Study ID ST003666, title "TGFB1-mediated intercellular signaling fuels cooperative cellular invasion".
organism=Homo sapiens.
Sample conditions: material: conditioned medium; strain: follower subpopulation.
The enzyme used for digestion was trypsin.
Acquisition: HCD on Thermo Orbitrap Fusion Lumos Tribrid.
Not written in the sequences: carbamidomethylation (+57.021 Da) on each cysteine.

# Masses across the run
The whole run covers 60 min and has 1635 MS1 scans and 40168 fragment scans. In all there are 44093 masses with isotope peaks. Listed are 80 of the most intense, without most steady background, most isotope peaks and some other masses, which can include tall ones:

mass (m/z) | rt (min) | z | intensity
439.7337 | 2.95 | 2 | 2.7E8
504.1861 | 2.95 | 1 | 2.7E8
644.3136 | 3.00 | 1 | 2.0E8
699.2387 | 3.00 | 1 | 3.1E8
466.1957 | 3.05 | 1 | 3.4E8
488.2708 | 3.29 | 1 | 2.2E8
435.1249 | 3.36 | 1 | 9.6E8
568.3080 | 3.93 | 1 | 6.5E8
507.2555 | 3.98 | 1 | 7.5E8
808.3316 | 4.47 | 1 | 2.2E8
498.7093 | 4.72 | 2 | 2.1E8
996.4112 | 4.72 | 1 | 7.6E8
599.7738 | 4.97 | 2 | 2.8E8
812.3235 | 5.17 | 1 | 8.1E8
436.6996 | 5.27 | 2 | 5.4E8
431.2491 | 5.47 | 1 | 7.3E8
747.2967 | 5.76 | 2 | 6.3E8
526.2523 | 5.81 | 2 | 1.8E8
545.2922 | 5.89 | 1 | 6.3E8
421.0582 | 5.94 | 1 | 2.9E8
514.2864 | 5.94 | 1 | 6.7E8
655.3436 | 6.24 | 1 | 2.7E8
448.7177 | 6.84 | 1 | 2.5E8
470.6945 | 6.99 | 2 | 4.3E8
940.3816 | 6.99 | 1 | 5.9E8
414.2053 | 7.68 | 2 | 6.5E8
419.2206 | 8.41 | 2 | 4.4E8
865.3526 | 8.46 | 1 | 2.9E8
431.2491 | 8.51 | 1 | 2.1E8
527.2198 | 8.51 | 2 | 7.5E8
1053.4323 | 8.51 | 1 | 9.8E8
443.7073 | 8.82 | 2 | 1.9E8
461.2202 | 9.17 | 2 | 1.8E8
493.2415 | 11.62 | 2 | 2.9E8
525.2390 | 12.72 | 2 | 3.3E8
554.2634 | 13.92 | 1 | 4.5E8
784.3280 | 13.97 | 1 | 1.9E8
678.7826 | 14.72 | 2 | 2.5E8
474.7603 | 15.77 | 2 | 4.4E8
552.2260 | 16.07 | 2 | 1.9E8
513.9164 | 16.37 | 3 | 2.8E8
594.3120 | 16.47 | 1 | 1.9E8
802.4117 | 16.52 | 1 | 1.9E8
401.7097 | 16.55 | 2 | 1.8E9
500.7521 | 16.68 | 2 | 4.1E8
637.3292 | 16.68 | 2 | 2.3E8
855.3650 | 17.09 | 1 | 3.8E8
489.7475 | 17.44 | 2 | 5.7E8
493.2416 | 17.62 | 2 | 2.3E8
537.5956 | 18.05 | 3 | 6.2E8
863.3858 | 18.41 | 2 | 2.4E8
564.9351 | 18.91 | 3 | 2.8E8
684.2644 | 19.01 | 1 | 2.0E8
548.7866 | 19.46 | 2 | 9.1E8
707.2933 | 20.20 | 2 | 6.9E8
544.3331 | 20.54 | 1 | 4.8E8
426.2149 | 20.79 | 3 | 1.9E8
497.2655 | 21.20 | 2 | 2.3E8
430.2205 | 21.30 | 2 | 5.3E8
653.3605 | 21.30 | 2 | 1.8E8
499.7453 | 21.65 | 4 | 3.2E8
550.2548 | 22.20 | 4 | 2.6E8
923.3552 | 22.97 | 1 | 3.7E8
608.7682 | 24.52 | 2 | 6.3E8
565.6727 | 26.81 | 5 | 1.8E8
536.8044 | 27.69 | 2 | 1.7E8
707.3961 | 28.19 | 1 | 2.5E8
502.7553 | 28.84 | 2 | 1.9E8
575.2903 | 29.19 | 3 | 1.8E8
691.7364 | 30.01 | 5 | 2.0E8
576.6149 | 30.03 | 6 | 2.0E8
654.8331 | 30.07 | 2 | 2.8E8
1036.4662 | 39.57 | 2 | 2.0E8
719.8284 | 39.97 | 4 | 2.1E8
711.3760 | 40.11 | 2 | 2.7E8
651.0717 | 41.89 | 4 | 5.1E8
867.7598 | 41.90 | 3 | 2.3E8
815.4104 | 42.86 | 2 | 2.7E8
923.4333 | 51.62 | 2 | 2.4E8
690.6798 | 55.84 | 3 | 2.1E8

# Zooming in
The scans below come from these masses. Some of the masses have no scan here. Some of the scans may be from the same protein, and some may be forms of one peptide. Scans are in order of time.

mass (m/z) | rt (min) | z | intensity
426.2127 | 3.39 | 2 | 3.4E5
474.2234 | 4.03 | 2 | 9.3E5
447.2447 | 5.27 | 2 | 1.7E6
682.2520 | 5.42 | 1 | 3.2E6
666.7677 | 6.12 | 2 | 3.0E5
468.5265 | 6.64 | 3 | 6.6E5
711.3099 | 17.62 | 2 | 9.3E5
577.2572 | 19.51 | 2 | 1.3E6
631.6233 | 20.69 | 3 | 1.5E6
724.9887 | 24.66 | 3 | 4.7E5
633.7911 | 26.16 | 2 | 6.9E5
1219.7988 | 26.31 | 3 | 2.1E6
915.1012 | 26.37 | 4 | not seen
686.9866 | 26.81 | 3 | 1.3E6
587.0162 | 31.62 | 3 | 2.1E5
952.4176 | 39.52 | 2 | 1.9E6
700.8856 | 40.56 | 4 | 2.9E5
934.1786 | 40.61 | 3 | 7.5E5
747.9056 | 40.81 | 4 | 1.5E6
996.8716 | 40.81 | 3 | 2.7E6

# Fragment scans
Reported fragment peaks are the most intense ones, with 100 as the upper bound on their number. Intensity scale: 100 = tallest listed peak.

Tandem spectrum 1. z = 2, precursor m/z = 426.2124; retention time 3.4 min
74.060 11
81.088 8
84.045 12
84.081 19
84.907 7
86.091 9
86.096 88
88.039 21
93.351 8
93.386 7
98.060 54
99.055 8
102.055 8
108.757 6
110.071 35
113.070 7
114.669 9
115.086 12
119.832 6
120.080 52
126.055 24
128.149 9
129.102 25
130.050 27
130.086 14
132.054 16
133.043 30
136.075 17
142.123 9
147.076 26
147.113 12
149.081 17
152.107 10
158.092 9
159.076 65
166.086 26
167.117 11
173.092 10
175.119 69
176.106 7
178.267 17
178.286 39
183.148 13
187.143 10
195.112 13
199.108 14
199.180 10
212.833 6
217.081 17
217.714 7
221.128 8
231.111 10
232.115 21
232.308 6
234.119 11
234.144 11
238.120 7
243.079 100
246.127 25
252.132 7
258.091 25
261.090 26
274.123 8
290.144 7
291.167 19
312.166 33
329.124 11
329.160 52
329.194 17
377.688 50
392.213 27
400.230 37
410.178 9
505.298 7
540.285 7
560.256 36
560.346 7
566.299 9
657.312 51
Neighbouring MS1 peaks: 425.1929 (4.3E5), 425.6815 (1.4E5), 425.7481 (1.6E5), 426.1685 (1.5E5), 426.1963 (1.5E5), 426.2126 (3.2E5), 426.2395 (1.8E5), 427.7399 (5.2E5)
Suggested sequence: PPPCAPGR (secure)
Peak annotations:
175.119 y(1)
329.194 y(3)
400.230 y(4)
560.256 y(5)
657.312 y(6)
329.160 y(6)^2+
377.688 y(7)^2+
195.112 b(2)
158.092 y(1)-17
312.166 y(3)-17
167.117 a(2)
133.043 imm(C(cam))

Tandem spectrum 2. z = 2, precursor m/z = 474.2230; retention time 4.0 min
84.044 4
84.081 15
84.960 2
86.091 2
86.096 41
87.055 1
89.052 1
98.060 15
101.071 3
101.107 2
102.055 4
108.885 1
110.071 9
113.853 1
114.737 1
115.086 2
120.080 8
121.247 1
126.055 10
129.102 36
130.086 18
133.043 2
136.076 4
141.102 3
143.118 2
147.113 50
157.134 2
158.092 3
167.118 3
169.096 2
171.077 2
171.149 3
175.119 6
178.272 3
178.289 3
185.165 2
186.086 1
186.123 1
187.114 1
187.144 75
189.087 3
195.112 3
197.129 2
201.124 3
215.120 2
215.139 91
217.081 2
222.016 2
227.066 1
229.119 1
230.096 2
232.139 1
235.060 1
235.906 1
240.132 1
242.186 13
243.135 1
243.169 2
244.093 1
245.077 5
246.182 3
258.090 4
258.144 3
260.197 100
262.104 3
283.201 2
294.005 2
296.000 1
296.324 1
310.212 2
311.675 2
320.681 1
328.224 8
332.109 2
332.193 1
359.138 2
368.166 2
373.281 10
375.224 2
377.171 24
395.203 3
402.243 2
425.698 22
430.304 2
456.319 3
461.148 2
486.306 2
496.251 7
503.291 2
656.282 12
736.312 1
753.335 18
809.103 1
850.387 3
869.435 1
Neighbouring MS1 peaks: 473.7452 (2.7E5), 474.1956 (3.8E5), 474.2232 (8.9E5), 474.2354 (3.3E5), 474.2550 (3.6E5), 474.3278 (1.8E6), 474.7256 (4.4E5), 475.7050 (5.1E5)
Suggested sequence: PPPCTYGR (secure)
Peak annotations:
175.119 y(1)
232.139 y(2)
395.203 y(3)
496.251 y(4)
656.282 y(5)
753.335 y(6)
377.171 y(6)^2+
850.387 y(7)
425.698 y(7)^2+
195.112 b(2)
158.092 y(1)-17
736.312 y(6)-17
368.166 y(6)-18^2+
167.118 a(2)
133.043 imm(C(cam))
136.076 imm(Y)

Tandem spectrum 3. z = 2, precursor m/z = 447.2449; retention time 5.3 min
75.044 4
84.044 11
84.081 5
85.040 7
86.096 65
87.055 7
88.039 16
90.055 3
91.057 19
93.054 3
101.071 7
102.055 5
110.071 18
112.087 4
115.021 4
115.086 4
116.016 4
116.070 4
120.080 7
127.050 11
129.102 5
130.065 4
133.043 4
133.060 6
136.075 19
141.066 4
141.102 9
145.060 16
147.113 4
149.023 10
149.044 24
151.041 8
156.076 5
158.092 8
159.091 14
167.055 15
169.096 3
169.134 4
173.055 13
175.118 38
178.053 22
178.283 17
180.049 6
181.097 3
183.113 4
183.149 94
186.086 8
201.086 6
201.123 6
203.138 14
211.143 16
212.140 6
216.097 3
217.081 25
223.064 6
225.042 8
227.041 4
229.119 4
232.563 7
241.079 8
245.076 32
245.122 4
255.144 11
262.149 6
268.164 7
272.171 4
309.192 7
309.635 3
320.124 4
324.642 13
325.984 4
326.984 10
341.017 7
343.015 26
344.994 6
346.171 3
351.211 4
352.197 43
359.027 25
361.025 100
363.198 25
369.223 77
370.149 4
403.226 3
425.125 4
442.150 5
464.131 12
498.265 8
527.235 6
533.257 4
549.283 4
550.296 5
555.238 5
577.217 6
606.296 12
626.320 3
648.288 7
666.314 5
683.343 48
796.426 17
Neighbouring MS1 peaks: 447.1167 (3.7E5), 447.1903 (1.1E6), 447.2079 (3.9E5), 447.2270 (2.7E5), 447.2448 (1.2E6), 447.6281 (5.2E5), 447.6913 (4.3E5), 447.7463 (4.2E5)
Suggested sequence: PLGQEPPR (secure)
Peak annotations:
175.118 y(1)
272.171 y(2)
369.223 y(3)
498.265 y(4)
626.320 y(5)
683.343 y(6)
796.426 y(7)
211.143 b(2)
268.164 b(3)
158.092 y(1)-17
255.144 y(2)-17
351.211 y(3)-18
352.197 y(3)-17
666.314 y(6)-17
183.149 a(2)
84.044 imm(E-18)
86.096 imm(L/I)
101.071 imm(Q)
102.055 imm(E)
112.087 imm(R-17)

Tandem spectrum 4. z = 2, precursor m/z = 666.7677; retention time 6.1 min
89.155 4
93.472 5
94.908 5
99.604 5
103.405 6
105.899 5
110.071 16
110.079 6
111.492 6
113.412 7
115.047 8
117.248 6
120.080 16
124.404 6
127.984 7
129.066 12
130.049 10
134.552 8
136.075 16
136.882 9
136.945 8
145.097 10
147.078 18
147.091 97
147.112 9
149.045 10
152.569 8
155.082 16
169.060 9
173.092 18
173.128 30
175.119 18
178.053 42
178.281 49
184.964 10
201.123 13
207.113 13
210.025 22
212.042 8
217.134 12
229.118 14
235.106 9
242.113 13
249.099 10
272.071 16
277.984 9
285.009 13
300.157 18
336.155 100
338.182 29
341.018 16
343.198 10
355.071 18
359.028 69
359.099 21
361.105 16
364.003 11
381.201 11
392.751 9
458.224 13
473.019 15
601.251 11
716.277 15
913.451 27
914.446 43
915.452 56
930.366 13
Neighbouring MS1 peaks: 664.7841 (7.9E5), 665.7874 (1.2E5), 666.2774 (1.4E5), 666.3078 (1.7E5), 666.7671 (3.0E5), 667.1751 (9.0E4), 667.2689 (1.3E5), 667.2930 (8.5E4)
Suggested sequence: ECLDVDECHR (favoured)
Peak annotations:
175.119 y(1)
601.251 y(4)
716.277 y(5)
930.366 y(7)
272.071 b(2)-18
110.071 imm(H)

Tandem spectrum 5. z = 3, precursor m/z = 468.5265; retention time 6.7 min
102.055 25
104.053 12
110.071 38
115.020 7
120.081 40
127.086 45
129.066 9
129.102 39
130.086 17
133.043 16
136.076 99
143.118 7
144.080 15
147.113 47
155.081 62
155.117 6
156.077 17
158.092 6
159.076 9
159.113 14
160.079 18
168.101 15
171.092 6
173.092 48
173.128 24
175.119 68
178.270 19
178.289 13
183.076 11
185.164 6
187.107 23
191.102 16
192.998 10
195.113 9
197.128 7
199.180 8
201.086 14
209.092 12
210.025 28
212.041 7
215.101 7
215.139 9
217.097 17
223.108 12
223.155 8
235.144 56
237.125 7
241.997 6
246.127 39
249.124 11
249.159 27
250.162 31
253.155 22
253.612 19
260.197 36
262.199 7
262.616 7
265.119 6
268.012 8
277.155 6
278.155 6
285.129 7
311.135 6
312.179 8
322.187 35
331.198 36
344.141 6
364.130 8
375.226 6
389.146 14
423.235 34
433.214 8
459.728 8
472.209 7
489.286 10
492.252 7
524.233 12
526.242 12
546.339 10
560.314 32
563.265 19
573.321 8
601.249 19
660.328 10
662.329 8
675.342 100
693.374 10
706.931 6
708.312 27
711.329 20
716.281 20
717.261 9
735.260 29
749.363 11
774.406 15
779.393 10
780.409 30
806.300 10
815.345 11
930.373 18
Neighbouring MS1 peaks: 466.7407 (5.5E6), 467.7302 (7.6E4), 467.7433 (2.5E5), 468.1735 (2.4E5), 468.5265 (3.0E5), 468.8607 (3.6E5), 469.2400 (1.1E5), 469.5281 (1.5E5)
Suggested sequence: AECLDVDECHR (probable)
Peak annotations:
175.119 y(1)
312.179 y(2)
472.209 y(3)
601.249 y(4)
716.281 y(5)
815.345 y(6)
930.373 y(7)
201.086 b(2)
158.092 y(1)-17
183.076 b(2)-18
173.092 a(2)
102.055 imm(E)
110.071 imm(H)
133.043 imm(C(cam))

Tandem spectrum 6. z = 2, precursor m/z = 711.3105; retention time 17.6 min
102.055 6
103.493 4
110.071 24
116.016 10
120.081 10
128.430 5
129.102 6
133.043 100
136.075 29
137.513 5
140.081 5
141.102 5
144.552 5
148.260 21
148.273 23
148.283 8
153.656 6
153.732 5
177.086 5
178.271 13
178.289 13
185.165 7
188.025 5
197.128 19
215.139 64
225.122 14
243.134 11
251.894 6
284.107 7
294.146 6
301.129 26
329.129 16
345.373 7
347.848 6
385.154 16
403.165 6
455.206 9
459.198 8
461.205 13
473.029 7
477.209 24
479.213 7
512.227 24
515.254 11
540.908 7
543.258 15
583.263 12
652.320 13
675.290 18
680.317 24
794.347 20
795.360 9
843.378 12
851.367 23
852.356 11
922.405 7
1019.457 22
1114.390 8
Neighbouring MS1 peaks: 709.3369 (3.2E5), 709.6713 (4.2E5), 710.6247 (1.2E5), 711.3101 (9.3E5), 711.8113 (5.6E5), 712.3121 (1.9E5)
Suggested sequence: EICPAGPGYHYSA (secure)
Peak annotations:
177.086 y(2)
477.209 y(4)
794.347 y(7)
851.367 y(8)
922.405 y(9)
1019.457 y(10)
243.134 b(2)
403.165 b(3)
459.198 y(4)-18
225.122 b(2)-18
385.154 b(3)-18
102.055 a(1)
215.139 a(2)
329.129 int(CPA)
455.206 int(PGYH)
543.258 int(PAGPGY)
110.071 imm(H)
133.043 imm(C(cam))
136.075 imm(Y)

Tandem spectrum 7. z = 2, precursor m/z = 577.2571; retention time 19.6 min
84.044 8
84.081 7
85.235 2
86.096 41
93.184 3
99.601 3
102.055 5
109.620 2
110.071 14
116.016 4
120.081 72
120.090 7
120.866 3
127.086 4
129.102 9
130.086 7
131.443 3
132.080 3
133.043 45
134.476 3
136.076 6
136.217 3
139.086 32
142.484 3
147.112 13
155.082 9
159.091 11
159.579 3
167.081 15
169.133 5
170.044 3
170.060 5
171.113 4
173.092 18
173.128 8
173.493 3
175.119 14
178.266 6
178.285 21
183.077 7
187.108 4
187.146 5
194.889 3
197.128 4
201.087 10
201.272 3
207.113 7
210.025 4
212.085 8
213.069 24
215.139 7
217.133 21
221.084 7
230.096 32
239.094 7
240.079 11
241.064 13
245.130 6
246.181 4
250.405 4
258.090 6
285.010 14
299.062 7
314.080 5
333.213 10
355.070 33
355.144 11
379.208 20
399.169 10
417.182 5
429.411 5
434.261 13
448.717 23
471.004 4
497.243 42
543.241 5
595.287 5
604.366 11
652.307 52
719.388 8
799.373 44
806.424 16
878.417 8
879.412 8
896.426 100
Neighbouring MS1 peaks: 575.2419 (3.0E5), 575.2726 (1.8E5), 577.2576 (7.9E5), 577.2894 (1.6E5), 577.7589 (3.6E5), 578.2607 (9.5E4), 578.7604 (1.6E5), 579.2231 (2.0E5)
Suggested sequence: CPPFGSEGFR (secure)
Peak annotations:
175.119 y(1)
379.208 y(3)
595.287 y(5)
652.307 y(6)
799.373 y(7)
896.426 y(8)
448.717 y(8)^2+
497.243 y(9)^2+
258.090 b(2)
355.144 b(3)
878.417 y(8)-18
240.079 b(2)-18
133.043 a(1)
230.096 a(2)
217.133 int(PF-28)
245.130 int(PF)
84.044 imm(E-18)
102.055 imm(E)
120.081 imm(F)
879.412 y(8)-18 iso1

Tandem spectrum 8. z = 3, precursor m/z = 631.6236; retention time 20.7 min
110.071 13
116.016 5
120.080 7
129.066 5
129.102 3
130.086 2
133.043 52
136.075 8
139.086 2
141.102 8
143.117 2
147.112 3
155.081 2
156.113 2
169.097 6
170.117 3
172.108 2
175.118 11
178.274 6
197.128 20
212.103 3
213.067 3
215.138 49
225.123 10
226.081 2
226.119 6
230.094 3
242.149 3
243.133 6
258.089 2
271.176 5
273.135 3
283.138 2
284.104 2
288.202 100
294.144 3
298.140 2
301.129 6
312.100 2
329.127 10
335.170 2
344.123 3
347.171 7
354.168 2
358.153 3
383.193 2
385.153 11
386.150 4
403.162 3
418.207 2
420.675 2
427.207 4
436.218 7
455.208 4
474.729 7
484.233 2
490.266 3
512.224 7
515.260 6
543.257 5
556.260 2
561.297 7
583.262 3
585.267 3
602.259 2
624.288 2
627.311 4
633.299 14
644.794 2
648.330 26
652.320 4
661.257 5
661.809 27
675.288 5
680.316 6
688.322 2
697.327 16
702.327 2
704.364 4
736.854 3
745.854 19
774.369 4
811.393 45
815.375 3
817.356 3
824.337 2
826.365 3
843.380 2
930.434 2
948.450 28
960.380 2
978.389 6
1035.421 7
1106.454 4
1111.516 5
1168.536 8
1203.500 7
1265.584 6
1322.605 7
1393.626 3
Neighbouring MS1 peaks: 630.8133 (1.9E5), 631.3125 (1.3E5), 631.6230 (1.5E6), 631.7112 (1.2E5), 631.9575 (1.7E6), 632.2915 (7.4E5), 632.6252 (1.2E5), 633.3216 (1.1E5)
Relative to scan 6, this peptide measures about 471.24 Da heavier. Recurring here: scan 6's b(2) and b(3). Shifted by that mass: that scan's y(2) to 648.330 (y(6) here), y(4) to 948.450 (y(8) here), y(7) to 1265.584 (y(11) here), y(8) to 1322.605 (y(12) here).
Suggested sequence: EICPAGPGYHYSASDLR (secure)
Peak annotations:
175.118 y(1)
288.202 y(2)
561.297 y(5)
648.330 y(6)
811.393 y(7)
948.450 y(8)
474.729 y(8)^2+
1111.516 y(9)
556.260 y(9)^2+
1168.536 y(10)
1265.584 y(11)
633.299 y(11)^2+
1322.605 y(12)
661.809 y(12)^2+
697.327 y(13)^2+
745.854 y(14)^2+
243.133 b(2)
403.162 b(3)
271.176 y(2)-17
930.434 y(8)-18
624.288 y(11)-18^2+
688.322 y(13)-18^2+
736.854 y(14)-18^2+
817.356 y(15)-17^2+
225.123 b(2)-18
385.153 b(3)-18
215.138 a(2)
129.066 int(AG)
141.102 int(PA-28)
155.081 int(GP)
169.097 int(PA)
212.103 int(GPG)
226.119 int(PAG)
230.094 int(CP-28)
258.089 int(CP)
273.135 int(YH-28)
283.138 int(AGPG)
301.129 int(YH)
329.127 int(CPA)
386.150 int(CPAG)
543.257 int(PAGPGY)
110.071 imm(H)
133.043 imm(C(cam))
136.075 imm(Y)

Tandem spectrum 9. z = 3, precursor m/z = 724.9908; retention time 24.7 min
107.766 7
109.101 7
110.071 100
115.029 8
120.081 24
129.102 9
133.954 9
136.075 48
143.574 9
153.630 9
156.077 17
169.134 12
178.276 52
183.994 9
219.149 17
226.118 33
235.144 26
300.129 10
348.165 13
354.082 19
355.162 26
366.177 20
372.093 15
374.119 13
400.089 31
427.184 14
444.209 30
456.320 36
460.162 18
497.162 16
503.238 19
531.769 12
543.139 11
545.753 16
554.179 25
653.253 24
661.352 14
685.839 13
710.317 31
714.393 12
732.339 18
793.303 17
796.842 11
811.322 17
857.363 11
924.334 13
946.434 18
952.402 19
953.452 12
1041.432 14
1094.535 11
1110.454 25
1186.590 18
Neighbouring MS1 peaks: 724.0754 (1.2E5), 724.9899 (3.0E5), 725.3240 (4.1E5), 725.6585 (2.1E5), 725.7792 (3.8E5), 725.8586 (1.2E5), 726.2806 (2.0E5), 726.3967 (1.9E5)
Suggested sequence: DDEHGVASMVSVHVEHPQEA (probable)
Peak annotations:
444.209 y(4)
710.317 y(6)
946.434 y(8)
497.162 b(4)
554.179 b(5)
653.253 b(6)
811.322 b(8)
1041.432 b(10)
732.339 b(14)^2+
796.842 b(15)^2+
427.184 y(4)-17
793.303 b(8)-18
924.334 b(9)-18
1110.454 b(11)-18
348.165 int(HVE-18)
355.162 int(PQE)
366.177 int(HVE)
503.238 int(HVEH)
110.071 imm(H)

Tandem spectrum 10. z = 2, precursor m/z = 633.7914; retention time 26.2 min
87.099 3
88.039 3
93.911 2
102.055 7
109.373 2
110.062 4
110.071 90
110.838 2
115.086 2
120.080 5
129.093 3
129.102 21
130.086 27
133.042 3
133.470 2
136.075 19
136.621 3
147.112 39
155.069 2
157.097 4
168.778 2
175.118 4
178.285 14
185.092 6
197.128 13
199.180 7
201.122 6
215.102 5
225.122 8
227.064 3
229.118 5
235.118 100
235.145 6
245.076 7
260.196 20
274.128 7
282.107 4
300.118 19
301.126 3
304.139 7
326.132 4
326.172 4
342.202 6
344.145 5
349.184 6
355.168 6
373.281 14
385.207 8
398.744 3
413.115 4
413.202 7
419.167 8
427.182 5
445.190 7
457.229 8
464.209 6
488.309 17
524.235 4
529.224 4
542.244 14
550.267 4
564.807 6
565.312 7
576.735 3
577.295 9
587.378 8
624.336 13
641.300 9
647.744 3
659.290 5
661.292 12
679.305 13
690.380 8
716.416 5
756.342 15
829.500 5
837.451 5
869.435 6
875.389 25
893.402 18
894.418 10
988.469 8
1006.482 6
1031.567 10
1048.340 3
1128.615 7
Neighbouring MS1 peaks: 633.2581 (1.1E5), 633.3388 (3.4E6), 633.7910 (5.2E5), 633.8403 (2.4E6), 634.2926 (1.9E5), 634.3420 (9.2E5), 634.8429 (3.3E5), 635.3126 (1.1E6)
Suggested sequence: CPDGFLLDSSR (probable)
Peak annotations:
175.118 y(1)
349.184 y(3)
464.209 y(4)
577.295 y(5)
690.380 y(6)
837.451 y(7)
133.042 a(1)
88.039 imm(D)
120.080 imm(F)

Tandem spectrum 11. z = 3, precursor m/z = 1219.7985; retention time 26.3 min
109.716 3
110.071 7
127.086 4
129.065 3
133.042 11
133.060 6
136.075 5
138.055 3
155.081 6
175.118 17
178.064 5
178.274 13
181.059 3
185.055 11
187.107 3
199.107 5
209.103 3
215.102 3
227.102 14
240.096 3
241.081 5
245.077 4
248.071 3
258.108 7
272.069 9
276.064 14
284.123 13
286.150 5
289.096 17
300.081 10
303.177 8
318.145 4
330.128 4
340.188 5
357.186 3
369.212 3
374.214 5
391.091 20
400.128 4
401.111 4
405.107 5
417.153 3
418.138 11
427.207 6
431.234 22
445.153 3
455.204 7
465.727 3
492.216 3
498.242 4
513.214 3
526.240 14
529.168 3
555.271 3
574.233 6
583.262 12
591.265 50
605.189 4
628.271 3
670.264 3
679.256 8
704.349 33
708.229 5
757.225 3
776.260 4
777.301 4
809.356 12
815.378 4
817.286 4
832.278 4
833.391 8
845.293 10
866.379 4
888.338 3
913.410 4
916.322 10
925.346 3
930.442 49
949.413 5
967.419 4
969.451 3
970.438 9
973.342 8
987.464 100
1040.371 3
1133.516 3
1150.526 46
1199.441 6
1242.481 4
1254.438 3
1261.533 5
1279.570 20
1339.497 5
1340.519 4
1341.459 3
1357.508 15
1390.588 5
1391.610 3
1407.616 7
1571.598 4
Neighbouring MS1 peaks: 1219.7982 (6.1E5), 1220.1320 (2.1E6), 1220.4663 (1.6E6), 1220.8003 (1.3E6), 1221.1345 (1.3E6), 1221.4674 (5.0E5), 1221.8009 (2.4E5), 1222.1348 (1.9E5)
Suggested sequence: DCDPGYHAGPEGTCDDVDECQEYGPEICGAQR (secure)
Peak annotations:
175.118 y(1)
303.177 y(2)
374.214 y(3)
431.234 y(4)
591.265 y(5)
704.349 y(6)
833.391 y(7)
930.442 y(8)
465.727 y(8)^2+
987.464 y(9)
1150.526 y(10)
1279.570 y(11)
1407.616 y(12)
276.064 b(2)
391.091 b(3)
708.229 b(6)
845.293 b(7)
916.322 b(8)
973.342 b(9)
1199.441 b(11)
1357.508 b(13)
679.256 b(13)^2+
1254.438 b(22)^2+
286.150 y(2)-17
357.186 y(3)-17
574.233 y(5)-17
815.378 y(7)-18
913.410 y(8)-17
969.451 y(9)-18
970.438 y(9)-17
1390.588 y(12)-17
1339.497 b(13)-18
248.071 a(2)
817.286 a(7)
127.086 int(PG-28)
129.065 int(AG)
155.081 int(PG)
187.107 int(DV-28)
199.107 int(PE-28)
209.103 int(HA)
215.102 int(DV)
227.102 int(PE)
240.096 int(QE-18)
245.077 int(DE)
258.108 int(QE)
284.123 int(GPE)
289.096 int(CQ)
318.145 int(PGY)
330.128 int(DDV)
340.188 int(PEI)
400.128 int(ECQ-18)
405.107 int(DEC)
417.153 int(CGAQ)
418.138 int(ECQ)
445.153 int(DDVD)
455.204 int(PGYH)
526.240 int(PGYHA)
583.262 int(PGYHAG)
628.271 int(PEICGA)
110.071 imm(H)
133.042 imm(C(cam))
136.075 imm(Y)

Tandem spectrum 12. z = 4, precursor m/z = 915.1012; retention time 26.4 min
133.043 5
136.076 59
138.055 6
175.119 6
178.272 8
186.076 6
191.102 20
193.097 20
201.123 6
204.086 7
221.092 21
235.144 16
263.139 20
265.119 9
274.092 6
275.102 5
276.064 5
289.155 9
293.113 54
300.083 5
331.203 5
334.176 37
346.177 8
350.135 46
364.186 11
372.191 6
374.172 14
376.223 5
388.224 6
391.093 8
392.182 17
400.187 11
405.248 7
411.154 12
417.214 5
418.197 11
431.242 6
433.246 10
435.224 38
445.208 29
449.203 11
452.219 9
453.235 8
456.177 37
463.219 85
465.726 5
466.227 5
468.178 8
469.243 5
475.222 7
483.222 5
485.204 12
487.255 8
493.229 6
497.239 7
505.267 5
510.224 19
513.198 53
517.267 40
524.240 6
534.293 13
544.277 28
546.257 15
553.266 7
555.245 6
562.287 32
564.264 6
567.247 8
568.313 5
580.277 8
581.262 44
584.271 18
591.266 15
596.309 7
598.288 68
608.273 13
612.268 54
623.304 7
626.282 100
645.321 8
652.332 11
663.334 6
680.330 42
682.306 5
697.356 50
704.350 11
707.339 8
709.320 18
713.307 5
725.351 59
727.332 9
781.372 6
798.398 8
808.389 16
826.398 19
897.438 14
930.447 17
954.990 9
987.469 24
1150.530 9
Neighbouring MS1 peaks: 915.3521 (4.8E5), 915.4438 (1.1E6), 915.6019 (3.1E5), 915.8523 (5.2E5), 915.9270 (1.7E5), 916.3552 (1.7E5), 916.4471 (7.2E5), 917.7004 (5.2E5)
The same neutral mass as scan 11, in a different charge state and at about the same time. Shared peaks include that scan's y(1), y(4), y(5), y(6), y(8), y(8)^2+, y(9) and y(10).
Suggested sequence: DCDPGYHAGPEGTCDDVDECQEYGPEICGAQR (probable)
Peak annotations:
175.119 y(1)
431.242 y(4)
591.266 y(5)
704.350 y(6)
930.447 y(8)
465.726 y(8)^2+
987.469 y(9)
1150.530 y(10)
276.064 b(2)
391.093 b(3)
133.043 imm(C(cam))
136.076 imm(Y)
466.227 y(8)^2+ iso1

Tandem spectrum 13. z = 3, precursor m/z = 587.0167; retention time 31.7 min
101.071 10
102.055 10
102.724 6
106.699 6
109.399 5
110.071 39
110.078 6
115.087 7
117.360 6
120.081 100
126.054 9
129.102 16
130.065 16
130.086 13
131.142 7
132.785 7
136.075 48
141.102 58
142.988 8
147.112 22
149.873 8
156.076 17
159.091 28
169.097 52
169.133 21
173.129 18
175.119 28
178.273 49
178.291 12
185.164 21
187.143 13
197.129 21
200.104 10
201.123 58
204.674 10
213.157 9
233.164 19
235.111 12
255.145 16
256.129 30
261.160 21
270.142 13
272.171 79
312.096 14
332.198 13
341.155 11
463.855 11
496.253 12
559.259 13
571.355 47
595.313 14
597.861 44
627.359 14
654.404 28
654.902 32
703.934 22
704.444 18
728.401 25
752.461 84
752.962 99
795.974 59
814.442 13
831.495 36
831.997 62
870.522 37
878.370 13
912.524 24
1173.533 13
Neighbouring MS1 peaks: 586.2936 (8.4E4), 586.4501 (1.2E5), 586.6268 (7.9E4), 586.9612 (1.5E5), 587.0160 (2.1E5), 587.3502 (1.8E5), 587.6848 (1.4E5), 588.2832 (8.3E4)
Suggested sequence: PASPVLPARPPPPPLPR (secure)
Peak annotations:
175.119 y(1)
272.171 y(2)
870.522 y(8)
597.861 y(11)^2+
654.404 y(12)^2+
703.934 y(13)^2+
752.461 y(14)^2+
795.974 y(15)^2+
831.495 y(16)^2+
169.097 b(2)
256.129 b(3)
255.145 y(2)-17
141.102 a(2)
654.902 y(12)^2+ iso1
752.962 y(14)^2+ iso1
831.997 y(16)^2+ iso1

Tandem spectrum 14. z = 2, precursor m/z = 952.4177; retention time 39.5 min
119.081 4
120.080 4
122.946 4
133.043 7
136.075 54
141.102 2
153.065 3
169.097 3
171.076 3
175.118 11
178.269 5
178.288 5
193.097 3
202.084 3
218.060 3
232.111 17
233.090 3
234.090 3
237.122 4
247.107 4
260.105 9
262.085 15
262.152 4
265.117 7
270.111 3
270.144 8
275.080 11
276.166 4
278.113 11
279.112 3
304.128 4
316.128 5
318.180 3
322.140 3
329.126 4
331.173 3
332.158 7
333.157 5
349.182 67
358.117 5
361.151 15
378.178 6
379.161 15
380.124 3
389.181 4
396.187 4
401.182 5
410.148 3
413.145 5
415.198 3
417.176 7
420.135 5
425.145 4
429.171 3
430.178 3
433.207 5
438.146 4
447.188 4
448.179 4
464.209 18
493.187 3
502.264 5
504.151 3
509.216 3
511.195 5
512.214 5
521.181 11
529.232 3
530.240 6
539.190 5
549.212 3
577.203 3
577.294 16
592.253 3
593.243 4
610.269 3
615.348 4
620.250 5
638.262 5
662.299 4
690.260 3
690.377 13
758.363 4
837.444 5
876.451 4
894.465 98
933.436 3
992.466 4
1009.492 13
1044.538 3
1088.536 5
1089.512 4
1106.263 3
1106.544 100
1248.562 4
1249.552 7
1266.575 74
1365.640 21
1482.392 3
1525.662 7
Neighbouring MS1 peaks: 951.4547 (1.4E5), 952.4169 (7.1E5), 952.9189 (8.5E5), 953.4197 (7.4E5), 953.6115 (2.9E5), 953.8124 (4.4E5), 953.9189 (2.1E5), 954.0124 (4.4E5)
Relative to scan 10, this peptide measures about 637.25 Da heavier. Recurring here: scan 10's y(1), y(3), y(4), y(5), y(6) and y(7).
Suggested sequence: GGYTCVCPDGFLLDSSR (secure)
Peak annotations:
175.118 y(1)
262.152 y(2)
349.182 y(3)
464.209 y(4)
577.294 y(5)
690.377 y(6)
837.444 y(7)
894.465 y(8)
1009.492 y(9)
1106.544 y(10)
1266.575 y(11)
1365.640 y(12)
1525.662 y(13)
278.113 b(3)
379.161 b(4)
539.190 b(5)
638.262 b(6)
331.173 y(3)-18
332.158 y(3)-17
876.451 y(8)-18
992.466 y(9)-17
1088.536 y(10)-18
1089.512 y(10)-17
1248.562 y(11)-18
1249.552 y(11)-17
260.105 b(3)-18
361.151 b(4)-18
521.181 b(5)-18
620.250 b(6)-18
511.195 a(5)
234.090 int(TC-28)
237.122 int(YT-28)
247.107 int(YT-18)
262.085 int(TC)
265.117 int(YT)
304.128 int(GYT-18)
318.180 int(GFL)
322.140 int(GYT)
417.176 int(PDGF)
420.135 int(CVC)
425.145 int(YTC)
433.207 int(DGFL)
120.080 imm(F)
133.043 imm(C(cam))
136.075 imm(Y)

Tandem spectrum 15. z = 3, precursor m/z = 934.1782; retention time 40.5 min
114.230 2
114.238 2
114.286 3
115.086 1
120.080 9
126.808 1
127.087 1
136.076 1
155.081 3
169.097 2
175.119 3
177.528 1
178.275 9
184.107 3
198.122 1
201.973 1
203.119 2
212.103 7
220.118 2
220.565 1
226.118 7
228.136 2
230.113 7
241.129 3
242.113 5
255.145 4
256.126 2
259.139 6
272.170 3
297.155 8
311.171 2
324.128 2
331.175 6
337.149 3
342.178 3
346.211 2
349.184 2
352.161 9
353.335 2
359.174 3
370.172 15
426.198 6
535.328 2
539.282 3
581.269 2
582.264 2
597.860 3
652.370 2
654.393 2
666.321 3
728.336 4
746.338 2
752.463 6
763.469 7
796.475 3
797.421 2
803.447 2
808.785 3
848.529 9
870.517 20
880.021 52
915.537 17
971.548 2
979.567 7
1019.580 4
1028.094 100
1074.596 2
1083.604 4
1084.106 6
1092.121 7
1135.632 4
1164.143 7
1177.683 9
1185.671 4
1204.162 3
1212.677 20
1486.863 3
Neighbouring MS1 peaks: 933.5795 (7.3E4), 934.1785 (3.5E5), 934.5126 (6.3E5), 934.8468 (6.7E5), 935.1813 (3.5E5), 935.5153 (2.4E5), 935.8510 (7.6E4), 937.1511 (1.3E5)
Against scan 13, the neutral mass is about 1041.48 Da heavier. Shared peaks include that scan's y(1), y(2), y(8), y(11)^2+, y(12)^2+ and y(14)^2+.
Suggested sequence: AGTFPGSQPQAPASPVLPARPPPPPLPR (secure)
Peak annotations:
175.119 y(1)
272.170 y(2)
870.517 y(8)
597.860 y(11)^2+
654.393 y(12)^2+
752.463 y(14)^2+
880.021 y(17)^2+
915.537 y(18)^2+
979.567 y(19)^2+
1028.094 y(20)^2+
1092.121 y(21)^2+
1135.632 y(22)^2+
1164.143 y(23)^2+
1212.677 y(24)^2+
230.113 b(3)
746.338 b(8)
255.145 y(2)-17
1177.683 y(11)-17
1019.580 y(20)-17^2+
1083.604 y(21)-17^2+
1204.162 y(24)-17^2+
212.103 b(3)-18
359.174 b(4)-18
728.336 b(8)-18
127.087 int(PG-28)
155.081 int(PG)
169.097 int(AP)
198.122 int(QP-28)
226.118 int(QP)
242.113 int(PGS)
256.126 int(PAS)
297.155 int(PQA)
370.172 int(PGSQ)
120.080 imm(F)
1084.106 y(21)-17^2+ iso1

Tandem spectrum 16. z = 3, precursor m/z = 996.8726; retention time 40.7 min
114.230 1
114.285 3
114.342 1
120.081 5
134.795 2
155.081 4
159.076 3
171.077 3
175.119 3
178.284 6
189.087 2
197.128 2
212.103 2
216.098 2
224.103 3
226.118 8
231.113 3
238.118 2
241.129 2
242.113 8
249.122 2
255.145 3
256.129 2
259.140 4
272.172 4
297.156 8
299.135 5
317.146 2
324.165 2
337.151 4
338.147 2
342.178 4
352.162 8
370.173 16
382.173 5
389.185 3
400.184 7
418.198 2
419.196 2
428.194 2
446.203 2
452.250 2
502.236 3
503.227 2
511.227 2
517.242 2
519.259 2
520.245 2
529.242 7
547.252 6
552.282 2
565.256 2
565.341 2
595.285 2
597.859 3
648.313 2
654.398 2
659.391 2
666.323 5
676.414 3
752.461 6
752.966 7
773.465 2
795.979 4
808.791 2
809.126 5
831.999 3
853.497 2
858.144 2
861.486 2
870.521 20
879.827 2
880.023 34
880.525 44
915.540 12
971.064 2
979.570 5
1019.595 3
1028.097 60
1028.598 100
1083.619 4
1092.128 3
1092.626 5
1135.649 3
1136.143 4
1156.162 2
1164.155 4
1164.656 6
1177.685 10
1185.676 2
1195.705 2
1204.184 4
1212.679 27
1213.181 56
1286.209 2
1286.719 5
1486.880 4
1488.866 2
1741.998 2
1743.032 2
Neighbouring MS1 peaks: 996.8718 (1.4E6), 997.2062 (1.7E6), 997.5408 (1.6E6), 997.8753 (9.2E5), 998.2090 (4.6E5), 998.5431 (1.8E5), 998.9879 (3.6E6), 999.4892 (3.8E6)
Relative to scan 15, the neutral mass is about 188.08 Da heavier. The peaks in common include that scan's y(17)^2+, y(18)^2+, y(19)^2+, y(20)^2+, y(21)^2+, y(22)^2+, y(23)^2+ and y(24)^2+.
Suggested sequence: TSAGTFPGSQPQAPASPVLPARPPPPPLPR (secure)
Peak annotations:
175.119 y(1)
272.172 y(2)
676.414 y(6)
773.465 y(7)
870.521 y(8)
597.859 y(11)^2+
654.398 y(12)^2+
752.461 y(14)^2+
795.979 y(15)^2+
880.023 y(17)^2+
915.540 y(18)^2+
979.570 y(19)^2+
1028.097 y(20)^2+
1092.128 y(21)^2+
1135.649 y(22)^2+
1164.155 y(23)^2+
1212.679 y(24)^2+
1286.209 y(25)^2+
189.087 b(2)
317.146 b(4)
565.256 b(6)
255.145 y(2)-17
659.391 y(6)-17
853.497 y(8)-17
1177.685 y(11)-17
1486.880 y(14)-17
1741.998 y(17)-17
971.064 y(19)-17^2+
1083.619 y(21)-17^2+
171.077 b(2)-18
242.113 b(3)-18
299.135 b(4)-18
400.184 b(5)-18
547.252 b(6)-18
155.081 int(PG)
159.076 int(SA)
197.128 int(PV)
216.098 int(SQ)
226.118 int(QP)
231.113 int(TF-18)
238.118 int(PAS-18)
249.122 int(TF)
256.129 int(PAS)
297.156 int(PQA)
370.173 int(PGSQ)
389.185 int(FPGS)
452.250 int(PASPV)
552.282 int(PQAPAS)
595.285 int(PGSQPQ)
120.081 imm(F)
752.966 y(14)^2+ iso1
880.525 y(17)^2+ iso1
1028.598 y(20)^2+ iso1
1092.626 y(21)^2+ iso1
1136.143 y(22)^2+ iso1
1164.656 y(23)^2+ iso1
1213.181 y(24)^2+ iso1
1286.719 y(25)^2+ iso1

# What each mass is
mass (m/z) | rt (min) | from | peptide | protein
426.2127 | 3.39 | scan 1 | PPPCAPGR | LTBP4
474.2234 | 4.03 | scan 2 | PPPCTYGR | LTBP4
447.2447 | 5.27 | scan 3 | PLGQEPPR | LTBP4
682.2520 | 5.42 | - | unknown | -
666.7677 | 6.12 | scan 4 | ECLDVDECHR (uncertain) | LTBP4, if the peptide is right
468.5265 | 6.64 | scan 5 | AECLDVDECHR | LTBP4
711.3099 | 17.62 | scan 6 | EICPAGPGYHYSA | LTBP4
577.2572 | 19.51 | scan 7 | CPPFGSEGFR | LTBP4
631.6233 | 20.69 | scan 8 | EICPAGPGYHYSASDLR | LTBP4
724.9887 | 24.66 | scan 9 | DDEHGVASMVSVHVEHPQEA | LTBP4
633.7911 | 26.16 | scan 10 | CPDGFLLDSSR | LTBP4
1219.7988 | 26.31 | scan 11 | DCDPGYHAGPEGTCDDVDECQEYGPEICGAQR | LTBP4
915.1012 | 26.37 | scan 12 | DCDPGYHAGPEGTCDDVDECQEYGPEICGAQR | LTBP4
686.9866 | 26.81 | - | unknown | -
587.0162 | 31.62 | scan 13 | PASPVLPARPPPPPLPR | LTBP4
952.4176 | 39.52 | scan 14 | GGYTCVCPDGFLLDSSR | LTBP4
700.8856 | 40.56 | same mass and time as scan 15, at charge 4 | AGTFPGSQPQAPASPVLPARPPPPPLPR | LTBP4
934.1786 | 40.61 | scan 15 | AGTFPGSQPQAPASPVLPARPPPPPLPR | LTBP4
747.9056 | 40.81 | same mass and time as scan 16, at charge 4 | TSAGTFPGSQPQAPASPVLPARPPPPPLPR | LTBP4
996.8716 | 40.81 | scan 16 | TSAGTFPGSQPQAPASPVLPARPPPPPLPR | LTBP4

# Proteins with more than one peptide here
- Scans 1, 2, 3, 5, 6, 7, 8, 9, 10, 11, 12, 13, 14, 15 and 16: 14 peptides of Latent-transforming growth factor beta-binding protein 4 (LTBP4, Q8N2S1). These scans cover residues 211-230, 377-393, 447-473, 478-485, 595-602, 625-635, 760-767, 990-1021 and 1137-1166 of its 1624 residues. Scan 4 may belong here too.